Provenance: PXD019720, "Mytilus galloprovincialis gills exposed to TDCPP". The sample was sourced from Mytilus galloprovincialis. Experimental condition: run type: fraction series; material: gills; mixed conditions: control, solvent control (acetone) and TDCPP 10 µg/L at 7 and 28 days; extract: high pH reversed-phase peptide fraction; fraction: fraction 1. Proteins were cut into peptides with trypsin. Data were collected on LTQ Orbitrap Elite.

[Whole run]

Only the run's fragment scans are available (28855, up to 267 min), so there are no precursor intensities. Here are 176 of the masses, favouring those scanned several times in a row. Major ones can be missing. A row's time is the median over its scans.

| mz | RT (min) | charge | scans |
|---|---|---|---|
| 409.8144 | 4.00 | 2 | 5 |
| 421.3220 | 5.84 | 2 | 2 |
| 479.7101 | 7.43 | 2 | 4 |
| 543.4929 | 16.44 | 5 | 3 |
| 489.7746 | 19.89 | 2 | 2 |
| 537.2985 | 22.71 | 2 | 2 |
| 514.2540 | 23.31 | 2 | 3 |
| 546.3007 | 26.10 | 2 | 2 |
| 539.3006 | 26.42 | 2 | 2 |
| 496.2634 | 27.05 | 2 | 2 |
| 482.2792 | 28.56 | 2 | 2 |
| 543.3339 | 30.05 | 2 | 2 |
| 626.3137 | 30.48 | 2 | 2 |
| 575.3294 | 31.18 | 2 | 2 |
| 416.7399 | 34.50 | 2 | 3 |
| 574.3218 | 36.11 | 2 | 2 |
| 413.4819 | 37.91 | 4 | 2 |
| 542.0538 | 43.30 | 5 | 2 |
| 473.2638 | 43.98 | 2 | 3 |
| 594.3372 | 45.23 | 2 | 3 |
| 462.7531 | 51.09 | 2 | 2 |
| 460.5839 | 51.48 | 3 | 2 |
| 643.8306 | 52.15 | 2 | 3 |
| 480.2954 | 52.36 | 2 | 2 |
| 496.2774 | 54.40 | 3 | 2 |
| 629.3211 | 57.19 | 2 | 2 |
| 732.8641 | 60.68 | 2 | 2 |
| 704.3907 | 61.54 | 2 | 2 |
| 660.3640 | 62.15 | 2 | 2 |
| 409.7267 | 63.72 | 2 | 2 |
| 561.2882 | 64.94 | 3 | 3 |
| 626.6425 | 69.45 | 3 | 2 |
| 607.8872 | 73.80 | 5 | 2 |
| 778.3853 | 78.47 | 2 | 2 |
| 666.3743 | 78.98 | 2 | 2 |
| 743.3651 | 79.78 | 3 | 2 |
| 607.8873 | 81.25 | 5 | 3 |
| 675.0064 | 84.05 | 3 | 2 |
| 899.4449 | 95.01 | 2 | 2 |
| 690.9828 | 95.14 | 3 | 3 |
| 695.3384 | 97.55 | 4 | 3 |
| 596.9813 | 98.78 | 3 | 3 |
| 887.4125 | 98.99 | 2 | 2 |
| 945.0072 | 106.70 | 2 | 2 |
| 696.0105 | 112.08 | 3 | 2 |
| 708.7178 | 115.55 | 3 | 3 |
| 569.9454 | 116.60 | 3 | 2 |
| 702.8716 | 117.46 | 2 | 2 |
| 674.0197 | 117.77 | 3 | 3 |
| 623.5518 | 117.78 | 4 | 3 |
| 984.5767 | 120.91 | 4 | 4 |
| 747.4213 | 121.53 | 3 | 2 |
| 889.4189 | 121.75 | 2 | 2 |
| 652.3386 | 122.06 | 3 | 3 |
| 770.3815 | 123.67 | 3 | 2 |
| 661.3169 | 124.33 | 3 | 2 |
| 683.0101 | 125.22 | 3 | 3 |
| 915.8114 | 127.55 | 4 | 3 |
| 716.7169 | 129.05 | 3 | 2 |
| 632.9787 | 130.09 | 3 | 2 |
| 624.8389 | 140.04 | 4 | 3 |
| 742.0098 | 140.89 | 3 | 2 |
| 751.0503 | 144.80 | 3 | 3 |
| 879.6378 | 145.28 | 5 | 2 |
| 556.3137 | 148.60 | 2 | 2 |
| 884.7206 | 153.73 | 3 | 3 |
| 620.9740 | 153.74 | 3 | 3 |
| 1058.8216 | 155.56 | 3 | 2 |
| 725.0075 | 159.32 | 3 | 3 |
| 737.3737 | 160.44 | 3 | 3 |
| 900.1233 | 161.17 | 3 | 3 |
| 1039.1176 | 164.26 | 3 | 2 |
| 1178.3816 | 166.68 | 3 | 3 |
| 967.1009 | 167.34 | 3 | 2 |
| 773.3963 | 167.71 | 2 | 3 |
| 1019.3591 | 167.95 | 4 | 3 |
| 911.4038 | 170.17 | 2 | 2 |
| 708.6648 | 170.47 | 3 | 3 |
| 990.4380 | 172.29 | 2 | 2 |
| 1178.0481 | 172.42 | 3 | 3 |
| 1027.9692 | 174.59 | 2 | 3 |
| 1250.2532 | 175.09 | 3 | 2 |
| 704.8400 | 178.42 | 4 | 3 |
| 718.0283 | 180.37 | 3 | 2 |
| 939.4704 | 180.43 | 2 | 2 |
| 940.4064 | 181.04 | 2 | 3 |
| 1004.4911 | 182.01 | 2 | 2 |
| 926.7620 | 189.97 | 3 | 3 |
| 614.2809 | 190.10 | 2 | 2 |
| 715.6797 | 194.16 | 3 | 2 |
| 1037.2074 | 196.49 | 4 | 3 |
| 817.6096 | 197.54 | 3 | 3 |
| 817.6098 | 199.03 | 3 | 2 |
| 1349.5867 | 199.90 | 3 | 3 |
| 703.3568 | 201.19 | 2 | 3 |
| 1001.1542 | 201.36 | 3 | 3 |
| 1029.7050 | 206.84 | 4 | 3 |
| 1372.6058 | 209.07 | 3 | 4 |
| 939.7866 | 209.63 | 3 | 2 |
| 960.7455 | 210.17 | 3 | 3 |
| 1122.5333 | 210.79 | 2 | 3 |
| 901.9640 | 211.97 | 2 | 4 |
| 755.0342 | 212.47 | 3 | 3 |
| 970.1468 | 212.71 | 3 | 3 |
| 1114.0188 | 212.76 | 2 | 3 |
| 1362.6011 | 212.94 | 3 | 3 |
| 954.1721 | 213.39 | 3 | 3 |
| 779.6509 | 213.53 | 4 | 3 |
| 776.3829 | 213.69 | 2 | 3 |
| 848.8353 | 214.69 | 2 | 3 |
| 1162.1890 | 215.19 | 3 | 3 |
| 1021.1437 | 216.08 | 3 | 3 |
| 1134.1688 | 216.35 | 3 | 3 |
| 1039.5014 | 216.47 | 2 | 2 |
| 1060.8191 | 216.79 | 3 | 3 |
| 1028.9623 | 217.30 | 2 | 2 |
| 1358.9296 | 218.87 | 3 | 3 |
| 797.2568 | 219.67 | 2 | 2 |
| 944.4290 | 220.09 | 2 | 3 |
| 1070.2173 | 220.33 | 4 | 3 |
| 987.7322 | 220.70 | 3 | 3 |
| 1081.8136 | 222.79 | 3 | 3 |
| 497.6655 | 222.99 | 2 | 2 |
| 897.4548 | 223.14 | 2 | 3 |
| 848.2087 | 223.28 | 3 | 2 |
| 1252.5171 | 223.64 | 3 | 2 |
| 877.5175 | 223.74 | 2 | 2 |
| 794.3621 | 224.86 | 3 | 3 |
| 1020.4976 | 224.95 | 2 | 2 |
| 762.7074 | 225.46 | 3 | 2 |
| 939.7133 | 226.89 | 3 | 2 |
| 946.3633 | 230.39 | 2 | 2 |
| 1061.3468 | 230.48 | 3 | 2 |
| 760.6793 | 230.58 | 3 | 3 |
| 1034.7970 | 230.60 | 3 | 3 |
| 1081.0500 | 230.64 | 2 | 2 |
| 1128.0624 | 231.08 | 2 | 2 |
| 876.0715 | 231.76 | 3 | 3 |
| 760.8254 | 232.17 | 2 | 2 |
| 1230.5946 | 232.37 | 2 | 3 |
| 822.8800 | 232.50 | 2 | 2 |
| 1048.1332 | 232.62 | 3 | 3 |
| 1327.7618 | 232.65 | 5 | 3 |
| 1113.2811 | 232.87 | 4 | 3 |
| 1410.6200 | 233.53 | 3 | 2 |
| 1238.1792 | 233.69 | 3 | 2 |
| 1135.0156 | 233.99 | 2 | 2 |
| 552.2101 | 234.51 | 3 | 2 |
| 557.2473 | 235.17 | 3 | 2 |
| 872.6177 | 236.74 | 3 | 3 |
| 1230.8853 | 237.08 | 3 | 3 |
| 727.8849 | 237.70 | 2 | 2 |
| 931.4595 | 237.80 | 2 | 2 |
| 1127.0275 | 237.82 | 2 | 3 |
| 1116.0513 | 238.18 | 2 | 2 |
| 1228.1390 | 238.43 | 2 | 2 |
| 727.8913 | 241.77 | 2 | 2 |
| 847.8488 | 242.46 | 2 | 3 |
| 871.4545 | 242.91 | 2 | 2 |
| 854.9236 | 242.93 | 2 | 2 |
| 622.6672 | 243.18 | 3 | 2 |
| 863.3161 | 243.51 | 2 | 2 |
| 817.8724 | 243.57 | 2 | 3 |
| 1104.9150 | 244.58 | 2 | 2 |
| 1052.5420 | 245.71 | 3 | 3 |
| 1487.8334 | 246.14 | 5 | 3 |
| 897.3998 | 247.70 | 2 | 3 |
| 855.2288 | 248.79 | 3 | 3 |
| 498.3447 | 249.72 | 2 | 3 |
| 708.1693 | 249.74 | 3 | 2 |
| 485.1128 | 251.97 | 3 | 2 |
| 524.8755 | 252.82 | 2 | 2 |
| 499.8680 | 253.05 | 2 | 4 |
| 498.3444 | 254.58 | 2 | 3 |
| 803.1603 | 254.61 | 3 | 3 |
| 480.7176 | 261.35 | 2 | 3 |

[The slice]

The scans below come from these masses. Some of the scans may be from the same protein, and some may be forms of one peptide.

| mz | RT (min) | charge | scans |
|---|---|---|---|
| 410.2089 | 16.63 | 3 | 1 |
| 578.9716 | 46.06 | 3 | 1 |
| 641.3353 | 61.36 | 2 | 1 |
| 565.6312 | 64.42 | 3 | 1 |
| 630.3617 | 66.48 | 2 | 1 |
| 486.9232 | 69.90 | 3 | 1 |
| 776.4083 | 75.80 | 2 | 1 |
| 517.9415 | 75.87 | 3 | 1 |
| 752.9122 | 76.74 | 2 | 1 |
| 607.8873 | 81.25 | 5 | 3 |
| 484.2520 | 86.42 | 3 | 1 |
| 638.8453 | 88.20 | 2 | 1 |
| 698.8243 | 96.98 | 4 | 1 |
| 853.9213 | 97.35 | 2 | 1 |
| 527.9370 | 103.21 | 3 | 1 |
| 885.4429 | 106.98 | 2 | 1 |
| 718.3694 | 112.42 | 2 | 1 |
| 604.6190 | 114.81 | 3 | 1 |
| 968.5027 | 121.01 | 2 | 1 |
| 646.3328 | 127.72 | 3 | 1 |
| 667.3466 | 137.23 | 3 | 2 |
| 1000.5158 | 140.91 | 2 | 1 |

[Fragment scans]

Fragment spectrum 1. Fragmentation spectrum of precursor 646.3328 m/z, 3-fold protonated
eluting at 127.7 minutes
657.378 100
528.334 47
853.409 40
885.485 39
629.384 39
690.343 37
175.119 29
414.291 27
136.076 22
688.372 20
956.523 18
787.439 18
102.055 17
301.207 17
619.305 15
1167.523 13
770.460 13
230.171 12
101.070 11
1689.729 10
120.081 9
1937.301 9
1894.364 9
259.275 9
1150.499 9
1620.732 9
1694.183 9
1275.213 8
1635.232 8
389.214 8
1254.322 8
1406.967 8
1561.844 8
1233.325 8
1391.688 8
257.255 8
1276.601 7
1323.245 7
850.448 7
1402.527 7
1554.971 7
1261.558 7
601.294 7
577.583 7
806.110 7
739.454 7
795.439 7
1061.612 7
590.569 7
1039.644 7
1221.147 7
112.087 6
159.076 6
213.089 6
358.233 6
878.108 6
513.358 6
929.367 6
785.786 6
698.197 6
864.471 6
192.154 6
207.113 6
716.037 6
Ion assignments: {"y1 +R": 175.119, "y3 +VD": 389.214, "y5 +TE": 619.305, "y6 +A": 690.343, "y7 +Y": 853.409, "y10 +N[Deamidated]AQ": 1167.523, "b1 +[TMT6plex]-A": 301.207, "b2 +I": 414.291, "b3 +N": 528.334, "b4 +E": 657.378, "b5 +L": 770.460, "b6 +N[Deamidated]": 885.485, "b7 +A": 956.523, "y5-H2O": 601.294, "y10-NH3": 1150.499, "a4": 629.384, "immonium Q": 101.070, "immonium E": 102.055, "immonium R-NH3": 112.087, "immonium Y": 136.076, "intact tag": 230.171}
Possible sequences:
* [TMT6plex]-AINELN[Deamidated]AQYATEVDR [secure]
Protein: Uncharacterized protein (MGAL_10B077567, A0A8B6HIV7)

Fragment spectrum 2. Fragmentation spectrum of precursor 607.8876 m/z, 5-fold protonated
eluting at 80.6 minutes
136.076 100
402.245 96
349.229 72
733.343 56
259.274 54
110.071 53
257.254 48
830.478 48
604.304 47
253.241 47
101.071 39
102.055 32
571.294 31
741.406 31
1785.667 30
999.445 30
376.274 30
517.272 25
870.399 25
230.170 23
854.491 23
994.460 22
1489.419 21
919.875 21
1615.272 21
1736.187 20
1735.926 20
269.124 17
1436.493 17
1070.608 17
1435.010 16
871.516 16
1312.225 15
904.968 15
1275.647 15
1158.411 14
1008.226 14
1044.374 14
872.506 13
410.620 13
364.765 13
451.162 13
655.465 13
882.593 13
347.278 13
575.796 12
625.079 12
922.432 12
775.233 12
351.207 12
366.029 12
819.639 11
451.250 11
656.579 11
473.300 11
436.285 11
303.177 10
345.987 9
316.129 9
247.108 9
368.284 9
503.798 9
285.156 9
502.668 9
Ion assignments: {"y2 +QR": 303.177, "y3 +V": 402.245, "y4 +D": 517.272, "y5 +S": 604.304, "y6 +E": 733.343, "y7 +H": 870.399, "y8 +E": 999.445, "b2 +[TMT6plex]-SR": 473.300, "b4++ +LD": 351.207, "b6 +GL": 871.516, "b8 +QA": 1070.608, "b5-NH3": 741.406, "b6-NH3": 854.491, "immonium Q": 101.071, "immonium E": 102.055, "immonium H": 110.071, "immonium Y": 136.076, "intact tag": 230.170}
Possible sequences:
* [TMT6plex]-SRLDGLQAQYDDEC[Carbamidomethyl]REHESDVQR [secure]
Protein: Uncharacterized protein (MGAL_10B077567, A0A8B6HIV7)

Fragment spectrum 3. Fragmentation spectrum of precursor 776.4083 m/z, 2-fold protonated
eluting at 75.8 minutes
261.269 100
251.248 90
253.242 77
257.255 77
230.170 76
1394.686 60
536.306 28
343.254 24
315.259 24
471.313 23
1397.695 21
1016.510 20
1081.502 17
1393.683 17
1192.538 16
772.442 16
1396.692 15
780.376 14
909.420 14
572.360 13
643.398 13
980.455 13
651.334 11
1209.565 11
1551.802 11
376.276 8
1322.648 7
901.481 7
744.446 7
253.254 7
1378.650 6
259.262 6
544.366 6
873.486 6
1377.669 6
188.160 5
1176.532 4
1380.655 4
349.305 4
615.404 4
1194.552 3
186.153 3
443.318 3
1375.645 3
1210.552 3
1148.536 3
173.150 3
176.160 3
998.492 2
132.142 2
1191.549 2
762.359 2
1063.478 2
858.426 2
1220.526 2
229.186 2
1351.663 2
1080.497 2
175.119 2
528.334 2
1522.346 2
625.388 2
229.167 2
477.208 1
Ion assignments: {"y1 +K[TMT6plex]": 376.276, "y2 +C[Carbamidomethyl]": 536.306, "y3 +D": 651.334, "y4 +E": 780.376, "y5 +E": 909.420, "y6 +A": 980.455, "y7 +T": 1081.502, "y8 +Q": 1209.565, "b1 +[TMT6plex]-L": 343.254, "b2 +Q": 471.313, "b3 +T": 572.360, "b4 +A": 643.398, "b5 +E": 772.442, "b6 +E": 901.481, "b7 +D": 1016.510, "b8 +C[Carbamidomethyl]": 1176.532, "y4-H2O": 762.359, "y8-H2O": 1191.549, "y8-NH3": 1192.538, "b4-H2O": 625.388, "b7-H2O": 998.492, "a1": 315.259, "a2": 443.318, "a3": 544.366, "a4": 615.404, "a5": 744.446, "a6": 873.486, "p": 1551.802, "intact tag": 230.170}
Possible sequences:
* [TMT6plex]-LQTAEEDC[Carbamidomethyl]K[TMT6plex] [secure]
Protein: Uncharacterized protein (MGAL_10B077567, A0A8B6HIV7)

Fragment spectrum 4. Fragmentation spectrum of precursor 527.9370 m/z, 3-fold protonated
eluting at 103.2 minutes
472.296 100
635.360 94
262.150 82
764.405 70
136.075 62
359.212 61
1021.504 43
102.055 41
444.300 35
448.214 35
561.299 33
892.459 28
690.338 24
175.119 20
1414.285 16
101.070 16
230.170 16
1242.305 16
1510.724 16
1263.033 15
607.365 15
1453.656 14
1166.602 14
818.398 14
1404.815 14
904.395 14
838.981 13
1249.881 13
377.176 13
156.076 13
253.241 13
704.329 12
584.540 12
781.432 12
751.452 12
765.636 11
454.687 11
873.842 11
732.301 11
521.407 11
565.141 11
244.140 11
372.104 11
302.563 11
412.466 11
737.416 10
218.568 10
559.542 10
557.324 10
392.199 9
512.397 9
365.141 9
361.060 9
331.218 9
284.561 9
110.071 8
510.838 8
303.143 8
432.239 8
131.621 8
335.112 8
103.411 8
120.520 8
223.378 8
Ion assignments: {"y1 +R": 175.119, "y2 +S": 262.150, "y3 +D": 377.176, "y4 +A": 448.214, "y5 +I": 561.299, "y6 +E": 690.338, "y7 +Q": 818.398, "b1 +[TMT6plex]-E": 359.212, "b2 +L": 472.296, "b3 +Y": 635.360, "b4 +E": 764.405, "b5 +Q": 892.459, "b6 +E": 1021.504, "y2-H2O": 244.140, "a1": 331.218, "a2": 444.300, "a3": 607.365, "immonium Q": 101.070, "immonium E": 102.055, "immonium Y": 136.075, "intact tag": 230.170}
Possible sequences:
* [TMT6plex]-ELYEQEIADSR [secure]
Protein: Uncharacterized protein (MGAL_10B077567, A0A8B6HIV7)

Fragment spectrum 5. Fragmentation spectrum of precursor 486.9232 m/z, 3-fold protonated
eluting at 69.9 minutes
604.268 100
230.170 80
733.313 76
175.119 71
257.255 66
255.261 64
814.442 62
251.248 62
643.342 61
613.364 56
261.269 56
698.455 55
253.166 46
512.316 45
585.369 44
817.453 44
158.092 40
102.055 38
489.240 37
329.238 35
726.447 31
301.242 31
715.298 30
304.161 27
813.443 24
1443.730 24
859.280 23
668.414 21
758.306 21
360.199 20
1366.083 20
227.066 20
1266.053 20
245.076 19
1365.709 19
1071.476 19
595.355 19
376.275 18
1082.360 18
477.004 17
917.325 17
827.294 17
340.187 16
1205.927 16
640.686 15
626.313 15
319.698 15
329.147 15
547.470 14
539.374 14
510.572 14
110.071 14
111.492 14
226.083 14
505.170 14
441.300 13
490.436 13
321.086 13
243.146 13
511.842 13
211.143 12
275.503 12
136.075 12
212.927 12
Ion assignments: {"y1 +R": 175.119, "y3 +NA": 360.199, "y4 +E": 489.240, "y5 +D": 604.268, "y6 +E": 733.313, "b4": 512.316, "b5 +T": 613.364, "b6 +L": 726.447, "y1-NH3": 158.092, "y6-H2O": 715.298, "b2-NH3": 253.166, "b5-H2O": 595.355, "a5": 585.369, "a6": 698.455, "immonium E": 102.055}
Possible sequences:
* LRIETLEDENAR [secure]
Protein: Uncharacterized protein (MGAL_10B077567, A0A8B6HIV7)

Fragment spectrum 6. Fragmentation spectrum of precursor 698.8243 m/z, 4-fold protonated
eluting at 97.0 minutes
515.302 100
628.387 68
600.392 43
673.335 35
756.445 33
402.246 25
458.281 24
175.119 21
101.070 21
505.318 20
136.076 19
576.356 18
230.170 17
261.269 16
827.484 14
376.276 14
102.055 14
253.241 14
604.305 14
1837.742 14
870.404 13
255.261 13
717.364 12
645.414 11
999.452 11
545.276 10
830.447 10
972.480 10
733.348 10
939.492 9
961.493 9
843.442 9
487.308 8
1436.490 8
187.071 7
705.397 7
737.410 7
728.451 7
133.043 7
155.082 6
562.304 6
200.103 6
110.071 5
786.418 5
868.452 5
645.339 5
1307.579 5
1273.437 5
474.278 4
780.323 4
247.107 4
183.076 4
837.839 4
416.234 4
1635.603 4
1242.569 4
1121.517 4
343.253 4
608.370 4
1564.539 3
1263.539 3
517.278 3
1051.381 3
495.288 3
Relative to scan 2, this peptide measures about 243.13 Da lighter. Recurring here: that scan's y3, y4, y5, y6, y7 and y8. Shifted by that mass: scan 2's b6 to 628.387 (b4 here), b8 to 827.484 (b6 here).
Ion assignments: {"y1 +R": 175.119, "y3 +VQ": 402.246, "y4 +D": 517.278, "y5 +S": 604.305, "y6 +E": 733.348, "y7 +H": 870.404, "y8 +E": 999.452, "y12++": 780.323, "y13++ +D": 837.839, "y14 +Y": 1837.742, "b1 +[TMT6plex]-L": 343.253, "b2 +D": 458.281, "b3 +G": 515.302, "b4 +L": 628.387, "b5 +Q": 756.445, "b6 +A": 827.484, "a3": 487.308, "a4": 600.392, "a5": 728.451, "QA internal": 200.103, "immonium Q": 101.070, "immonium E": 102.055, "immonium H": 110.071, "immonium C(cam)": 133.043, "immonium Y": 136.076, "intact tag": 230.170}
Possible sequences:
* [TMT6plex]-LDGLQAQYDDEC[Carbamidomethyl]REHESDVQR [secure]
Protein: Uncharacterized protein (MGAL_10B077567, A0A8B6HIV7)

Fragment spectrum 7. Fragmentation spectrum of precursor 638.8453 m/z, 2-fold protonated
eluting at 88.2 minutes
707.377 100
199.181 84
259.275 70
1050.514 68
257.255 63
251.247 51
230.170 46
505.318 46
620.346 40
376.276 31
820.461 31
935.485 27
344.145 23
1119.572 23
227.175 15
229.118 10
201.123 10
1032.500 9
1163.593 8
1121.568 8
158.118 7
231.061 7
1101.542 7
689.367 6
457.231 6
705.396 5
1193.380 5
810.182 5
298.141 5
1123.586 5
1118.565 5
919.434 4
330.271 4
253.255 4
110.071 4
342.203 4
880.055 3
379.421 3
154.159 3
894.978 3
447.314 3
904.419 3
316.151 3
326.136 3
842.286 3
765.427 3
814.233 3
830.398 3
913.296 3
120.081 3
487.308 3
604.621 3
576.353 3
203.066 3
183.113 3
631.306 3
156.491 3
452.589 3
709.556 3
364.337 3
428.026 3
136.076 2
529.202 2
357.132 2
Ion assignments: {"y1 +K[TMT6plex]": 376.276, "y2 +E": 505.318, "y3 +D": 620.346, "y4 +S": 707.377, "y5 +L": 820.461, "y6 +D": 935.485, "y7 +D": 1050.514, "y8 +I": 1163.593, "b2 +II": 227.175, "b3 +D": 342.203, "b4 +D": 457.231, "y2-H2O": 487.308, "y4-H2O": 689.367, "y7-H2O": 1032.500, "a2": 199.181, "LS-H2O internal": 183.113, "LS internal": 201.123, "SD internal": 203.066, "ID internal": 229.118, "DD internal": 231.061, "DLS-H2O internal": 298.141, "DLS internal": 316.151, "IDD internal": 344.145, "intact tag": 230.170}
Possible sequences:
* IIDDLSDEK[TMT6plex] [secure]
Protein: Uncharacterized protein (MGAL_10B077567, A0A8B6HIV7)

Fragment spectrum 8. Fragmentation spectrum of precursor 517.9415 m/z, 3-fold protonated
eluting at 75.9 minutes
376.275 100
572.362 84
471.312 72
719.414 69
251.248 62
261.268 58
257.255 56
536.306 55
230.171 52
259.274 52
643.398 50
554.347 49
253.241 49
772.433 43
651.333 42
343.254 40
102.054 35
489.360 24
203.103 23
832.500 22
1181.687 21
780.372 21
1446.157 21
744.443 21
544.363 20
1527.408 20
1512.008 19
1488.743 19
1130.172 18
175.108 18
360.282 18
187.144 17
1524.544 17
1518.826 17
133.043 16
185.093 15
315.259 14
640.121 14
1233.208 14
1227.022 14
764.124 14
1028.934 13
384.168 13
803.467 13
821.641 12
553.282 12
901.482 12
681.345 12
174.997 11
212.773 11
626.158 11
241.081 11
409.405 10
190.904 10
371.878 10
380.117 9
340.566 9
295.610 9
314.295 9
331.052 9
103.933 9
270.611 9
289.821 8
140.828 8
Same neutral mass as scan 3, in a different charge state and at about the same time. Recurring here: that scan's b3, b4, b5, b6, y1, y2, y3 and y4.
Ion assignments: {"y1 +K[TMT6plex]": 376.275, "y2 +C[Carbamidomethyl]": 536.306, "y3 +D": 651.333, "y4 +E": 780.372, "b1 +[TMT6plex]-L": 343.254, "b2 +Q": 471.312, "b3 +T": 572.362, "b4 +A": 643.398, "b5 +E": 772.433, "b6 +E": 901.482, "b3-H2O": 554.347, "a1": 315.259, "a3": 544.363, "a5": 744.443, "immonium E": 102.054, "immonium C(cam)": 133.043, "intact tag": 230.171}
Possible sequences:
* [TMT6plex]-LQTAEEDC[Carbamidomethyl]K[TMT6plex] [secure]
Protein: Uncharacterized protein (MGAL_10B077567, A0A8B6HIV7)

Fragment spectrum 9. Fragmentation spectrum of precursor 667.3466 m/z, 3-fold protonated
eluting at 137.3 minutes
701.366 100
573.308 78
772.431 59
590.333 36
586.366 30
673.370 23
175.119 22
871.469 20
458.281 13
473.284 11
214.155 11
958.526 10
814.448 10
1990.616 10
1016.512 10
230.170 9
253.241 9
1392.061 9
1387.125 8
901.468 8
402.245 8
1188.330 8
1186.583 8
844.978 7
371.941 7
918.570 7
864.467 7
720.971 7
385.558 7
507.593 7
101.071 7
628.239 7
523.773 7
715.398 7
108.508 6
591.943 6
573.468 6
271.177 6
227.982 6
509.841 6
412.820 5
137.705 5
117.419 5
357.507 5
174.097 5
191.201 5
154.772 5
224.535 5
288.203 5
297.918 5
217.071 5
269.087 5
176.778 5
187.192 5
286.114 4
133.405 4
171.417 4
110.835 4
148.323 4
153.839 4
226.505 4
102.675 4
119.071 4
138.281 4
Ion assignments: {"y1 +R": 175.119, "y2 +L": 288.203, "y3 +N": 402.245, "y4 +A": 473.284, "y5 +L": 586.366, "y7 +GE": 772.431, "y8 +E": 901.468, "y11 +GNN": 1186.583, "b2 +[TMT6plex]-LN[Deamidated]": 458.281, "b3 +D": 573.308, "b4 +Q": 701.366, "b5 +L": 814.448, "b6 +G": 871.469, "y2-NH3": 271.177, "a4": 673.370, "GNN internal": 286.114, "immonium Q": 101.071, "intact tag": 230.170}
Possible sequences:
* [TMT6plex]-LN[Deamidated]DQLGNNEGELANLR [secure]
Protein: Uncharacterized protein (MGAL_10B077567, A0A8B6HIV7)

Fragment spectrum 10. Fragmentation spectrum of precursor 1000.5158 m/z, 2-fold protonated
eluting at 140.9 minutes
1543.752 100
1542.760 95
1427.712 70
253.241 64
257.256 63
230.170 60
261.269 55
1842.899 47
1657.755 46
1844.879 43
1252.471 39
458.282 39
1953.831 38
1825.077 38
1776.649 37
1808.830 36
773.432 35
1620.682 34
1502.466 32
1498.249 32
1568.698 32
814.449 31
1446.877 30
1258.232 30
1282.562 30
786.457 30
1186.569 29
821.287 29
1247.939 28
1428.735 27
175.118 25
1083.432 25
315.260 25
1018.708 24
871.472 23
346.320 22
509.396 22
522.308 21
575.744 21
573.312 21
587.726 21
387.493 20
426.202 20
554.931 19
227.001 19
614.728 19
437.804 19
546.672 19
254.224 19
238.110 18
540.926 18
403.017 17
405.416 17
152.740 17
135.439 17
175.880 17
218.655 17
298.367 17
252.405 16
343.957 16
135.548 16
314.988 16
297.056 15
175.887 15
Same neutral mass as scan 9, in a different charge state, but 4 min later. Recurring here: scan 9's b2, b3, b5, b6, y1 and y11.
Ion assignments: {"y1 +R": 175.118, "y11": 1186.569, "y13 +QL": 1427.712, "y14 +D": 1542.760, "y15 +N[Deamidated]": 1657.755, "b2 +[TMT6plex]-LN[Deamidated]": 458.282, "b3 +D": 573.312, "b5 +QL": 814.449, "b6 +G": 871.472, "a1": 315.260, "a5": 786.457, "intact tag": 230.170, "y14 iso1": 1543.752}
Possible sequences:
* [TMT6plex]-LN[Deamidated]DQLGNNEGELANLR [favoured]
Protein: Uncharacterized protein (MGAL_10B077567, A0A8B6HIV7), if the peptide is right

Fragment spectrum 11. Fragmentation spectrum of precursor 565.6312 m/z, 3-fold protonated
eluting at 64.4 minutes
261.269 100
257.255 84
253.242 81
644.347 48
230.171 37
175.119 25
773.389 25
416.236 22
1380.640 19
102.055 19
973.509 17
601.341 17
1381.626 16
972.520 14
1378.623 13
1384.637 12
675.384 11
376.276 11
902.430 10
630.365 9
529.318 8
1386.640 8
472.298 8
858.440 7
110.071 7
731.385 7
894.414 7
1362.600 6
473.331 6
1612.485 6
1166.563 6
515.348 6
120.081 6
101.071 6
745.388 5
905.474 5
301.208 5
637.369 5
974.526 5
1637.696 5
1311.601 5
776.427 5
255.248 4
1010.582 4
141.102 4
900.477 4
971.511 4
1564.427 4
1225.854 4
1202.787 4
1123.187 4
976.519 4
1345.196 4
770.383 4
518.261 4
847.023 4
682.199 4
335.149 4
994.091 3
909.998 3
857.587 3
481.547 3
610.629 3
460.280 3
Ion assignments: {"y1 +R": 175.119, "y7": 1166.563, "b1 +[TMT6plex]-A": 301.208, "b2 +D": 416.236, "b3 +L": 529.318, "b4 +D": 644.347, "b5 +E": 773.389, "b6 +E": 902.430, "y2-NH3": 515.348, "y3-NH3": 675.384, "y4-NH3": 776.427, "y5-NH3": 905.474, "immonium E": 102.055, "intact tag": 230.171}
Possible sequences:
* [TMT6plex]-ADLDEETC[Carbamidomethyl]K[TMT6plex]R [secure]
Protein: Uncharacterized protein (MGAL_10B077567, A0A8B6HIV7)

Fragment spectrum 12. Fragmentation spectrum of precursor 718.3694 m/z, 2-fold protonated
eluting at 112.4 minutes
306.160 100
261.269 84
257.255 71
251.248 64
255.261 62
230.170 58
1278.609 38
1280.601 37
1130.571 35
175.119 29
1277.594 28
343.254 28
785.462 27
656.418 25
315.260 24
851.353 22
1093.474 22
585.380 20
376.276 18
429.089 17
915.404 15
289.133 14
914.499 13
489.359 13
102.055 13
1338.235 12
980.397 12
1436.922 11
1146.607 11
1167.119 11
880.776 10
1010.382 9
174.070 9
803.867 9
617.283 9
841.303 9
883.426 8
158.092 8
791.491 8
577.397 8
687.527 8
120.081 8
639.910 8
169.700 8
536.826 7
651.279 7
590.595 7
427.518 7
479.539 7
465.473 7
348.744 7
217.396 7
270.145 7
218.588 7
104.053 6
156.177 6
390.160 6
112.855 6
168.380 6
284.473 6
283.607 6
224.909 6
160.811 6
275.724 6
Ion assignments: {"y1 +R": 175.119, "y2 +M": 306.160, "y5 +ETN[Deamidated]": 651.279, "y7 +AE": 851.353, "y8 +E": 980.397, "y9 +L": 1093.474, "b1 +[TMT6plex]-L": 343.254, "b3 +LE": 585.380, "b4 +A": 656.418, "b5 +E": 785.462, "b6 +E": 914.499, "b8 +TN[Deamidated]": 1130.571, "y1-NH3": 158.092, "y2-NH3": 289.133, "a1": 315.260, "immonium E": 102.055, "immonium M": 104.053, "intact tag": 230.170}
Possible sequences:
* [TMT6plex]-LLEAEETN[Deamidated]MR [secure]
Protein: Uncharacterized protein (MGAL_10B077567, A0A8B6HIV7)

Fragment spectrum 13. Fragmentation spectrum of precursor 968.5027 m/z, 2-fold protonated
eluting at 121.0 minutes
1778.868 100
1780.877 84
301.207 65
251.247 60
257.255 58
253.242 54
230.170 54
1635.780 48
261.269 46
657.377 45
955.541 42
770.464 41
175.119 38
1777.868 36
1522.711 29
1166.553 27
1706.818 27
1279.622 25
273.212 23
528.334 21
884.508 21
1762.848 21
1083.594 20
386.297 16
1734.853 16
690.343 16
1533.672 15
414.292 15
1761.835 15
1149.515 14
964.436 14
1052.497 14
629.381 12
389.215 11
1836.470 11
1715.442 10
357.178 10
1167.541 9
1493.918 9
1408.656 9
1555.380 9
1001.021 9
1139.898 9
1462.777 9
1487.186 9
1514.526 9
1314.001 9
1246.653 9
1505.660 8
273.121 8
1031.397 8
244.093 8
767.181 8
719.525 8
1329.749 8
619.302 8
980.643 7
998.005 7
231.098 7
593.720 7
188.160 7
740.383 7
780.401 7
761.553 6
Relative to scan 1, the neutral mass is about 0.99 Da lighter. The peaks in common include that scan's b2, b3, b4, b5, y1, y3, y5 and y6. Moved by the same mass: that scan's b6 to 884.508, b7 to 955.541, y10 to 1166.553.
Ion assignments: {"y1 +R": 175.119, "y3 +VD": 389.215, "y5 +TE": 619.302, "y6 +A": 690.343, "y9 +AQY": 1052.497, "y10 +N": 1166.553, "y11 +L": 1279.622, "y12 +E": 1408.656, "y13 +N": 1522.711, "y14 +I": 1635.780, "b1 +[TMT6plex]-A": 301.207, "b2 +I": 414.292, "b3 +N": 528.334, "b4 +E": 657.377, "b5 +L": 770.464, "b6 +N": 884.508, "b7 +A": 955.541, "b8 +Q": 1083.594, "b9 +Y": 1246.653, "y2-NH3": 273.121, "y8-NH3": 964.436, "y10-NH3": 1149.515, "y13-NH3": 1505.660, "a1": 273.212, "a2": 386.297, "a4": 629.381, "TE internal": 231.098, "NE internal": 244.093, "INE internal": 357.178, "intact tag": 230.170}
Possible sequences:
* [TMT6plex]-AINELNAQYATEVDR [secure]
Protein: Uncharacterized protein (MGAL_10B077567, A0A8B6HIV7)

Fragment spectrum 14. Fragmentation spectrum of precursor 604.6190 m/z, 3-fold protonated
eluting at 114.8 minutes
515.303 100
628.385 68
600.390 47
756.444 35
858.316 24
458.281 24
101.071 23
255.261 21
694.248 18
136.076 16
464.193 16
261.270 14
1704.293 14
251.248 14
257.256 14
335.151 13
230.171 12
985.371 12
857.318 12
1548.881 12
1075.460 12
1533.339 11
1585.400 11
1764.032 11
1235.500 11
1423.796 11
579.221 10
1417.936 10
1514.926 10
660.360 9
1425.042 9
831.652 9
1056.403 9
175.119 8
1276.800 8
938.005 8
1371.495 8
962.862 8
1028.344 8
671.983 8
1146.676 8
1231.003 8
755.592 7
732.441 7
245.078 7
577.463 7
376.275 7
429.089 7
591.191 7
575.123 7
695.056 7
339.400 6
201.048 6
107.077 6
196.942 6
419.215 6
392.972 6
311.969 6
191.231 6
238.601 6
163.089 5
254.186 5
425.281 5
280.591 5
Against scan 6, this peptide measures about 980.43 Da lighter. Recurring here: scan 6's b2, b3, b4, b5 and y1. Shifted by that mass: scan 6's y14 to 857.318 (y6 here).
Ion assignments: {"y1 +R": 175.119, "y2 +C[Carbamidomethyl]": 335.151, "y3 +E": 464.193, "y4 +D": 579.221, "y5 +D": 694.248, "y6 +Y": 857.318, "y7 +Q": 985.371, "y8 +A": 1056.403, "b2 +[TMT6plex]-LD": 458.281, "b3 +G": 515.303, "b4 +L": 628.385, "b5 +Q": 756.444, "a4": 600.390, "DE internal": 245.078, "immonium Q": 101.071, "immonium Y": 136.076, "intact tag": 230.171}
Possible sequences:
* [TMT6plex]-LDGLQAQYDDEC[Carbamidomethyl]R [secure]
Protein: Uncharacterized protein (MGAL_10B077567, A0A8B6HIV7)

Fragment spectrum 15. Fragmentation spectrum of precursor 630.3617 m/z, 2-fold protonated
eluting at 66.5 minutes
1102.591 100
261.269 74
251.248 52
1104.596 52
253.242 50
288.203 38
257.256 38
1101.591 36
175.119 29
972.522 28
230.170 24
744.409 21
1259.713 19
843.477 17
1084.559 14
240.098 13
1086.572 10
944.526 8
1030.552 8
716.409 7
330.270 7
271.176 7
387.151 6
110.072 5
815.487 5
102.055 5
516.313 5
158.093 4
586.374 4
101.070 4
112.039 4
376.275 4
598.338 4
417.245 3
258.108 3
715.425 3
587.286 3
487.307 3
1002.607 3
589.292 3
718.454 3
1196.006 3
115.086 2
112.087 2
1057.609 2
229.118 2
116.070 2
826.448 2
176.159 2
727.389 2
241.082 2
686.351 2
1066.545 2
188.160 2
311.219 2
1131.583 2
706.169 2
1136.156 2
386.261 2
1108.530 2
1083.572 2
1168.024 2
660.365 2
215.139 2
Ion assignments: {"y1 +R": 175.119, "y2 +I": 288.203, "y3 +E": 417.245, "y4 +V": 516.313, "y6 +EK[TMT6plex]": 1002.607, "b2 +[Acetyl]-SQ": 258.108, "b3 +E": 387.151, "b4 +K[TMT6plex]": 744.409, "b5 +V": 843.477, "b6 +E": 972.522, "y1-NH3": 158.093, "y2-NH3": 271.176, "b2-H2O": 240.098, "b2-NH3": 241.082, "b4-NH3": 727.389, "b5-NH3": 826.448, "a1": 102.055, "a4": 716.409, "a5": 815.487, "a6": 944.526, "p": 1259.713, "EK[TMT6plex]V internal": 586.374, "immonium Q": 101.070, "immonium R-NH3": 112.087, "intact tag": 230.170}
Possible sequences:
* [Acetyl]-SQEK[TMT6plex]VEIR [secure]
Protein: Uncharacterized protein (MGAL_10B077567, A0A8B6HIV7)

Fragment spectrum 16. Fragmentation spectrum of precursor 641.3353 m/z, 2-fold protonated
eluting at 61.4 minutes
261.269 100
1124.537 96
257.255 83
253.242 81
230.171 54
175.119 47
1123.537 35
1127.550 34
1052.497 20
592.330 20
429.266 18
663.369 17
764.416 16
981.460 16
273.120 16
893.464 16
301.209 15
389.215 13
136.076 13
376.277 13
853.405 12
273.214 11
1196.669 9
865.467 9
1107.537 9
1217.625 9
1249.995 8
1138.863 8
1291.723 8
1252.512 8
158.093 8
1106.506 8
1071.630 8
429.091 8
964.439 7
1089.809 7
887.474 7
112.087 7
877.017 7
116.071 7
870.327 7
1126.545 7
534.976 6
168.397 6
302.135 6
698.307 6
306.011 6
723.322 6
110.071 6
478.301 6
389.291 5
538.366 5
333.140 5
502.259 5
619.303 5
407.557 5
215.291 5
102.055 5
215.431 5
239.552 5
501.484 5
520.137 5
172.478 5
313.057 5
Relative to scan 13, this peptide measures about 654.33 Da lighter. Recurring here: that scan's b1, y1, y3 and y5. Shifted by that mass: scan 13's b8 to 429.266 (b2 here), b9 to 592.330 (b3 here), y14 to 981.460 (y8 here).
Ion assignments: {"y1 +R": 175.119, "y3 +VD": 389.215, "y5 +TE": 619.303, "y7 +YA": 853.405, "y8 +Q": 981.460, "b1 +[TMT6plex]-A": 301.209, "b2 +Q": 429.266, "b3 +Y": 592.330, "b4 +A": 663.369, "b5 +T": 764.416, "b6 +E": 893.464, "b8 +VD": 1107.537, "y1-NH3": 158.093, "y2-NH3": 273.120, "y8-NH3": 964.439, "a1": 273.214, "a6": 865.467, "ATE internal": 302.135, "immonium E": 102.055, "immonium R-NH3": 112.087, "immonium Y": 136.076, "intact tag": 230.171}
Possible sequences:
* [TMT6plex]-AQYATEVDR [secure]
Protein: Uncharacterized protein (MGAL_10B077567, A0A8B6HIV7)

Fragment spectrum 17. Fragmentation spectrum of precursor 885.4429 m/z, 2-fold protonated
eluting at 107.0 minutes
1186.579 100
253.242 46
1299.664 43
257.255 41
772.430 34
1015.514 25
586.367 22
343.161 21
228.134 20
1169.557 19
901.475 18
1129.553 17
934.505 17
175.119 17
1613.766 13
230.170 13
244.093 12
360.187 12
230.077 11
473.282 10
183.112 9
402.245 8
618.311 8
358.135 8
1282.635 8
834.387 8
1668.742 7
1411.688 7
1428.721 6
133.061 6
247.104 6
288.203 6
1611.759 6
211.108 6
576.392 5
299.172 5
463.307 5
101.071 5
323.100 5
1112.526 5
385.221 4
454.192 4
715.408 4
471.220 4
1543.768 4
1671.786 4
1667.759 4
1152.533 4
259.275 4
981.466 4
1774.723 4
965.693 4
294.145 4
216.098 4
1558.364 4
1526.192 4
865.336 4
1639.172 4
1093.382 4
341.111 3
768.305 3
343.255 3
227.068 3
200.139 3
Against scan 9, the neutral mass is about 230.15 Da lighter. The peaks in common include that scan's y1, y2, y3, y4, y5, y7, y8 and y11. Shifted by that mass: scan 9's b2 to 228.134, b3 to 343.161, b4 to 471.220.
Ion assignments: {"y1 +R": 175.119, "y2 +L": 288.203, "y3 +N": 402.245, "y4 +A": 473.282, "y5 +L": 586.367, "y6 +E": 715.408, "y7 +G": 772.430, "y8 +E": 901.475, "y9 +N": 1015.514, "y10 +N": 1129.553, "y11 +G": 1186.579, "y12 +L": 1299.664, "b2 +LN": 228.134, "b3 +D": 343.161, "b4 +Q": 471.220, "y3-NH3": 385.221, "y10-NH3": 1112.526, "y11-NH3": 1169.557, "y12-NH3": 1282.635, "b2-NH3": 211.108, "b4-NH3": 454.192, "a2": 200.139, "DQ-CO internal": 216.098, "ND internal": 230.077, "DQ internal": 244.093, "QLG internal": 299.172, "NDQ internal": 358.135, "immonium Q": 101.071}
Possible sequences:
* LNDQLGNNEGELANLR [secure]
Protein: Uncharacterized protein (MGAL_10B077567, A0A8B6HIV7)

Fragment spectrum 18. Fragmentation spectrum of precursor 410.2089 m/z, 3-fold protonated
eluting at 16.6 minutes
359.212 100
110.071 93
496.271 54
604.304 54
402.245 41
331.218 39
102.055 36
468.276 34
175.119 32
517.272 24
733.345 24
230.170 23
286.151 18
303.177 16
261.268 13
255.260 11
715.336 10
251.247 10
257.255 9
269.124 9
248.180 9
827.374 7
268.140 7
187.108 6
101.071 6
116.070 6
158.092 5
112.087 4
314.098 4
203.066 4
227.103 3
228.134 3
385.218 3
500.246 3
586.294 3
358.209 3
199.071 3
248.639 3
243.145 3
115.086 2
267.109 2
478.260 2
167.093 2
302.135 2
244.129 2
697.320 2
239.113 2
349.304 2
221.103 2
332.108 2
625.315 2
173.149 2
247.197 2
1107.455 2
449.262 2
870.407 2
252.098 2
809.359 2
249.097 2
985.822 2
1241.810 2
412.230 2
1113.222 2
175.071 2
Relative to scan 6, this peptide measures about 1563.66 Da lighter. The peaks in common include scan 6's y1, y3, y4, y5, y6 and y7.
Ion assignments: {"y1 +R": 175.119, "y2 +Q": 303.177, "y3 +V": 402.245, "y4 +D": 517.272, "y5 +S": 604.304, "y6 +E": 733.345, "y7 +H": 870.407, "b1 +[TMT6plex]-E": 359.212, "b2 +H": 496.271, "b2++": 248.639, "b3 +E": 625.315, "b5 +SD": 827.374, "y1-NH3": 158.092, "y2-NH3": 286.151, "y3-NH3": 385.218, "y4-NH3": 500.246, "y5-H2O": 586.294, "y6-H2O": 715.336, "b2-H2O": 478.260, "b5-H2O": 809.359, "a1": 331.218, "a2": 468.276, "SD-CO internal": 175.071, "SD internal": 203.066, "VQ internal": 228.134, "HE-CO internal": 239.113, "HE-H2O internal": 249.097, "HE internal": 267.109, "SDV internal": 302.135, "ESD-H2O internal": 314.098, "ESD internal": 332.108, "immonium Q": 101.071, "immonium E": 102.055, "immonium H": 110.071, "immonium R-NH3": 112.087, "intact tag": 230.170}
Possible sequences:
* [TMT6plex]-EHESDVQR [secure]
Protein: Uncharacterized protein (MGAL_10B077567, A0A8B6HIV7)

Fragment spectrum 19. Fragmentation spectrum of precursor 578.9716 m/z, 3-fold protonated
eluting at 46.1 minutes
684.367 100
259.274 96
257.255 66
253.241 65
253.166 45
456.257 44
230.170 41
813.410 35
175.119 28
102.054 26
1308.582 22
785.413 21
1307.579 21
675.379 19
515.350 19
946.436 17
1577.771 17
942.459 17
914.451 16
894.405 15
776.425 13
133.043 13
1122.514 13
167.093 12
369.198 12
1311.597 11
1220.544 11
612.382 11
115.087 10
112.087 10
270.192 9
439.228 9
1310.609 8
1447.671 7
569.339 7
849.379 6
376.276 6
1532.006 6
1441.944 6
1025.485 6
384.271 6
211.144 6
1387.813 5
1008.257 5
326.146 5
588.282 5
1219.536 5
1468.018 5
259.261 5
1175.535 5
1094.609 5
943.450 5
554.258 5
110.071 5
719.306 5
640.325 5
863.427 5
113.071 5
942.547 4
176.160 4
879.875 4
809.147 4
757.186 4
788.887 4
Compared with scan 11, the neutral mass is about 40.02 Da heavier. The peaks in common include that scan's y1. Moved by the same mass: scan 11's b2 to 456.257 (b4 here), b3 to 569.339 (b5 here), b4 to 684.367 (b6 here), b5 to 813.410 (b7 here), b6 to 942.459 (b8 here).
Ion assignments: {"y1 +R": 175.119, "y8++": 640.325, "b2 +IR": 270.192, "b4 +AD": 456.257, "b5 +L": 569.339, "b6 +D": 684.367, "b7 +E": 813.410, "b8 +E": 942.459, "y2-NH3": 515.350, "y3-NH3": 675.379, "y4-NH3": 776.425, "b2-NH3": 253.166, "b4-NH3": 439.228, "b9-H2O": 1025.485, "a7": 785.413, "immonium E": 102.054, "immonium R-NH3": 112.087, "immonium C(cam)": 133.043, "intact tag": 230.170}
Possible sequences:
* IRADLDEETC[Carbamidomethyl]K[TMT6plex]R [secure]
Protein: Uncharacterized protein (MGAL_10B077567, A0A8B6HIV7)

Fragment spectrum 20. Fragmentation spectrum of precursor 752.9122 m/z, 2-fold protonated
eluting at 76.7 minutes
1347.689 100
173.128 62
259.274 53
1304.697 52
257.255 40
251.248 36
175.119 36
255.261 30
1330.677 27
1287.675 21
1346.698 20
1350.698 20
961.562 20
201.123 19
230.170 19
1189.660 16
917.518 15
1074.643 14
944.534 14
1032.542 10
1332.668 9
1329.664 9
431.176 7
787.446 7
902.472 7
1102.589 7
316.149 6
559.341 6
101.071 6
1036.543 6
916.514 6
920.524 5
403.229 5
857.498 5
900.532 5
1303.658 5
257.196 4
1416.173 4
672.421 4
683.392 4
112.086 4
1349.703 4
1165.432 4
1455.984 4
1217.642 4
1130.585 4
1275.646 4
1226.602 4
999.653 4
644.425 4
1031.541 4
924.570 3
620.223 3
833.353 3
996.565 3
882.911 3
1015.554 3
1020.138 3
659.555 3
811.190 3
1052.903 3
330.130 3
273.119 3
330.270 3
Ion assignments: {"y1 +R": 175.119, "y3 +ID": 403.229, "y6 +SNK[TMT6plex]": 961.562, "y7 +L": 1074.643, "y8 +D": 1189.660, "y9 +D": 1304.697, "b2 +TV": 201.123, "b3 +D": 316.149, "b4 +D": 431.176, "b8": 1102.589, "y2-NH3": 273.119, "y5-NH3": 857.498, "y6-NH3": 944.534, "y9-NH3": 1287.675, "a2": 173.128, "VDD internal": 330.130, "SNK[TMT6plex] internal": 559.341, "LSNK[TMT6plex] internal": 672.421, "immonium R-NH3": 112.086, "intact tag": 230.170}
Possible sequences:
* TVDDLSNK[TMT6plex]IDR [secure]
Protein: Uncharacterized protein (MGAL_10B077567, A0A8B6HIV7)

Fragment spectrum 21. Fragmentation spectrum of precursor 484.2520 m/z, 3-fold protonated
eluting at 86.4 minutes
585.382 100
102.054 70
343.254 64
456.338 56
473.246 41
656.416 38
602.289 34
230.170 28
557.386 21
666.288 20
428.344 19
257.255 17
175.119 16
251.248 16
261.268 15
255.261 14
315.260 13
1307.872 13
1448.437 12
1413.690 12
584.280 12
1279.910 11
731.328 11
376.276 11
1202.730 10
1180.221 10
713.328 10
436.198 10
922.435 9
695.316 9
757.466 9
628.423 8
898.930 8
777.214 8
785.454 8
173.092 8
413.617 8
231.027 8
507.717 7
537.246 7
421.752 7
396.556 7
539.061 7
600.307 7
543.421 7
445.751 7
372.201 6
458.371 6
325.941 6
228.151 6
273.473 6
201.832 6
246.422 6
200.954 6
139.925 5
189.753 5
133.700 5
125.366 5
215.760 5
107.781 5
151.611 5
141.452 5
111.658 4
Against scan 12, this peptide measures about 15.01 Da heavier. Recurring here: that scan's b1, b3, b4, b5 and y1. Moved by the same mass: scan 12's y5 to 666.288.
Ion assignments: {"y1 +R": 175.119, "y3 +NM[Oxidation]": 436.198, "y4 +T": 537.246, "y5 +E": 666.288, "b1 +[TMT6plex]-L": 343.254, "b2 +L": 456.338, "b3 +E": 585.382, "b4 +A": 656.416, "b5 +E": 785.454, "y3-CH4SO": 372.201, "y4-CH4SO": 473.246, "y5-CH4SO": 602.289, "y6-CH4SO": 731.328, "a1": 315.260, "a2": 428.344, "a3": 557.386, "a4": 628.423, "a5": 757.466, "immonium E": 102.054, "intact tag": 230.170}
Possible sequences:
* [TMT6plex]-LLEAEETNM[Oxidation]R [secure]
Protein: Uncharacterized protein (MGAL_10B077567, A0A8B6HIV7)

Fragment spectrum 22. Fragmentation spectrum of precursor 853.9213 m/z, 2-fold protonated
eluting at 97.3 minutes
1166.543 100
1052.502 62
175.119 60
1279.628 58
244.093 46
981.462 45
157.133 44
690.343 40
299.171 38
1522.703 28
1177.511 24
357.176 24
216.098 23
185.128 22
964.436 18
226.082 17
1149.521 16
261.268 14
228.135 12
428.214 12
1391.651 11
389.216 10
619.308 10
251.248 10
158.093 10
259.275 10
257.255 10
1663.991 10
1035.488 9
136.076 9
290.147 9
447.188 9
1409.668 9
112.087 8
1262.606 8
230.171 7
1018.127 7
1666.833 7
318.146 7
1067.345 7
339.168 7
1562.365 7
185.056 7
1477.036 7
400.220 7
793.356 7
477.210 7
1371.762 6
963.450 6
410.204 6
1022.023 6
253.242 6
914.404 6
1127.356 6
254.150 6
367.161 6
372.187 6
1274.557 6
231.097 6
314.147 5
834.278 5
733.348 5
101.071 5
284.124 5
Compared with scan 13, the neutral mass is about 229.16 Da lighter. Recurring here: that scan's y1, y3, y5, y6, y9, y10, y11 and y13. Shifted by that mass: scan 13's b2 to 185.128, b3 to 299.171, b4 to 428.214.
Ion assignments: {"y1 +R": 175.119, "y2 +D": 290.147, "y3 +V": 389.216, "y5 +TE": 619.308, "y6 +A": 690.343, "y8 +QY": 981.462, "y9 +A": 1052.502, "y10 +N": 1166.543, "y11 +L": 1279.628, "y13 +NE": 1522.703, "b2 +AI": 185.128, "b3 +N": 299.171, "b4 +E": 428.214, "y1-NH3": 158.093, "y3-NH3": 372.187, "y8-H2O": 963.450, "y8-NH3": 964.436, "y10-NH3": 1149.521, "y11-NH3": 1262.606, "y12-NH3": 1391.651, "b4-H2O": 410.204, "a2": 157.133, "a4": 400.220, "NE-CO internal": 216.098, "NE-H2O internal": 226.082, "IN internal": 228.135, "TE internal": 231.097, "NE internal": 244.093, "NAQ internal": 314.147, "INE-H2O internal": 339.168, "INE internal": 357.176, "NAQY internal": 477.210, "immonium Q": 101.071, "immonium R-NH3": 112.087, "immonium Y": 136.076}
Possible sequences:
* AINELNAQYATEVDR [secure]
Protein: Uncharacterized protein (MGAL_10B077567, A0A8B6HIV7)

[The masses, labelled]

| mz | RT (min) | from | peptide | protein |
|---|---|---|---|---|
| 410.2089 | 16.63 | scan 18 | [TMT6plex]-EHESDVQR | Uncharacterized protein (A0A8B6HIV7) |
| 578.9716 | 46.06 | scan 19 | IRADLDEETC[Carbamidomethyl]K[TMT6plex]R | Uncharacterized protein (A0A8B6HIV7) |
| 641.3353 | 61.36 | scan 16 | [TMT6plex]-AQYATEVDR | Uncharacterized protein (A0A8B6HIV7) |
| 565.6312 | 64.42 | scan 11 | [TMT6plex]-ADLDEETC[Carbamidomethyl]K[TMT6plex]R | Uncharacterized protein (A0A8B6HIV7) |
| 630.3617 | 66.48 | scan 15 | [Acetyl]-SQEK[TMT6plex]VEIR | Uncharacterized protein (A0A8B6HIV7) |
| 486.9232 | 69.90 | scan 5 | LRIETLEDENAR | Uncharacterized protein (A0A8B6HIV7) |
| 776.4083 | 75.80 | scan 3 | [TMT6plex]-LQTAEEDC[Carbamidomethyl]K[TMT6plex] | Uncharacterized protein (A0A8B6HIV7) |
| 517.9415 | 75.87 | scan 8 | [TMT6plex]-LQTAEEDC[Carbamidomethyl]K[TMT6plex] | Uncharacterized protein (A0A8B6HIV7) |
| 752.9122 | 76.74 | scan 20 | TVDDLSNK[TMT6plex]IDR | Uncharacterized protein (A0A8B6HIV7) |
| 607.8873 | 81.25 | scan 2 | [TMT6plex]-SRLDGLQAQYDDEC[Carbamidomethyl]REHESDVQR | Uncharacterized protein (A0A8B6HIV7) |
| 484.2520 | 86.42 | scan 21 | [TMT6plex]-LLEAEETNM[Oxidation]R | Uncharacterized protein (A0A8B6HIV7) |
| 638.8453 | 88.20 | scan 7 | IIDDLSDEK[TMT6plex] | Uncharacterized protein (A0A8B6HIV7) |
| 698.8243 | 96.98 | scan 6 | [TMT6plex]-LDGLQAQYDDEC[Carbamidomethyl]REHESDVQR | Uncharacterized protein (A0A8B6HIV7) |
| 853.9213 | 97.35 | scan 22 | AINELNAQYATEVDR | Uncharacterized protein (A0A8B6HIV7) |
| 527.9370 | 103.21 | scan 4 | [TMT6plex]-ELYEQEIADSR | Uncharacterized protein (A0A8B6HIV7) |
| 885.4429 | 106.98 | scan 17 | LNDQLGNNEGELANLR | Uncharacterized protein (A0A8B6HIV7) |
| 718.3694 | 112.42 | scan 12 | [TMT6plex]-LLEAEETN[Deamidated]MR | Uncharacterized protein (A0A8B6HIV7) |
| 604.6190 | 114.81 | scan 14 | [TMT6plex]-LDGLQAQYDDEC[Carbamidomethyl]R | Uncharacterized protein (A0A8B6HIV7) |
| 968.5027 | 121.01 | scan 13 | [TMT6plex]-AINELNAQYATEVDR | Uncharacterized protein (A0A8B6HIV7) |
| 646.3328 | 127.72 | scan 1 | [TMT6plex]-AINELN[Deamidated]AQYATEVDR | Uncharacterized protein (A0A8B6HIV7) |
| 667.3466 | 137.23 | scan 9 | [TMT6plex]-LN[Deamidated]DQLGNNEGELANLR | Uncharacterized protein (A0A8B6HIV7) |
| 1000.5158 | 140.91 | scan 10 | [TMT6plex]-LN[Deamidated]DQLGNNEGELANLR (uncertain) | Uncharacterized protein (A0A8B6HIV7), if the peptide is right |

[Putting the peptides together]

- Scans 1, 2, 3, 4, 5, 6, 7, 8, 9, 11, 12, 13, 14, 15, 16, 17, 18, 19, 20, 21 and 22: 16 peptides of Uncharacterized protein (MGAL_10B077567, A0A8B6HIV7). These scans cover residues 2-9, 129-139, 141-149, 176-214, 229-240, 247-255, 291-305, 365-387 and 426-435 of its 590 residues. Scan 10 may belong here too.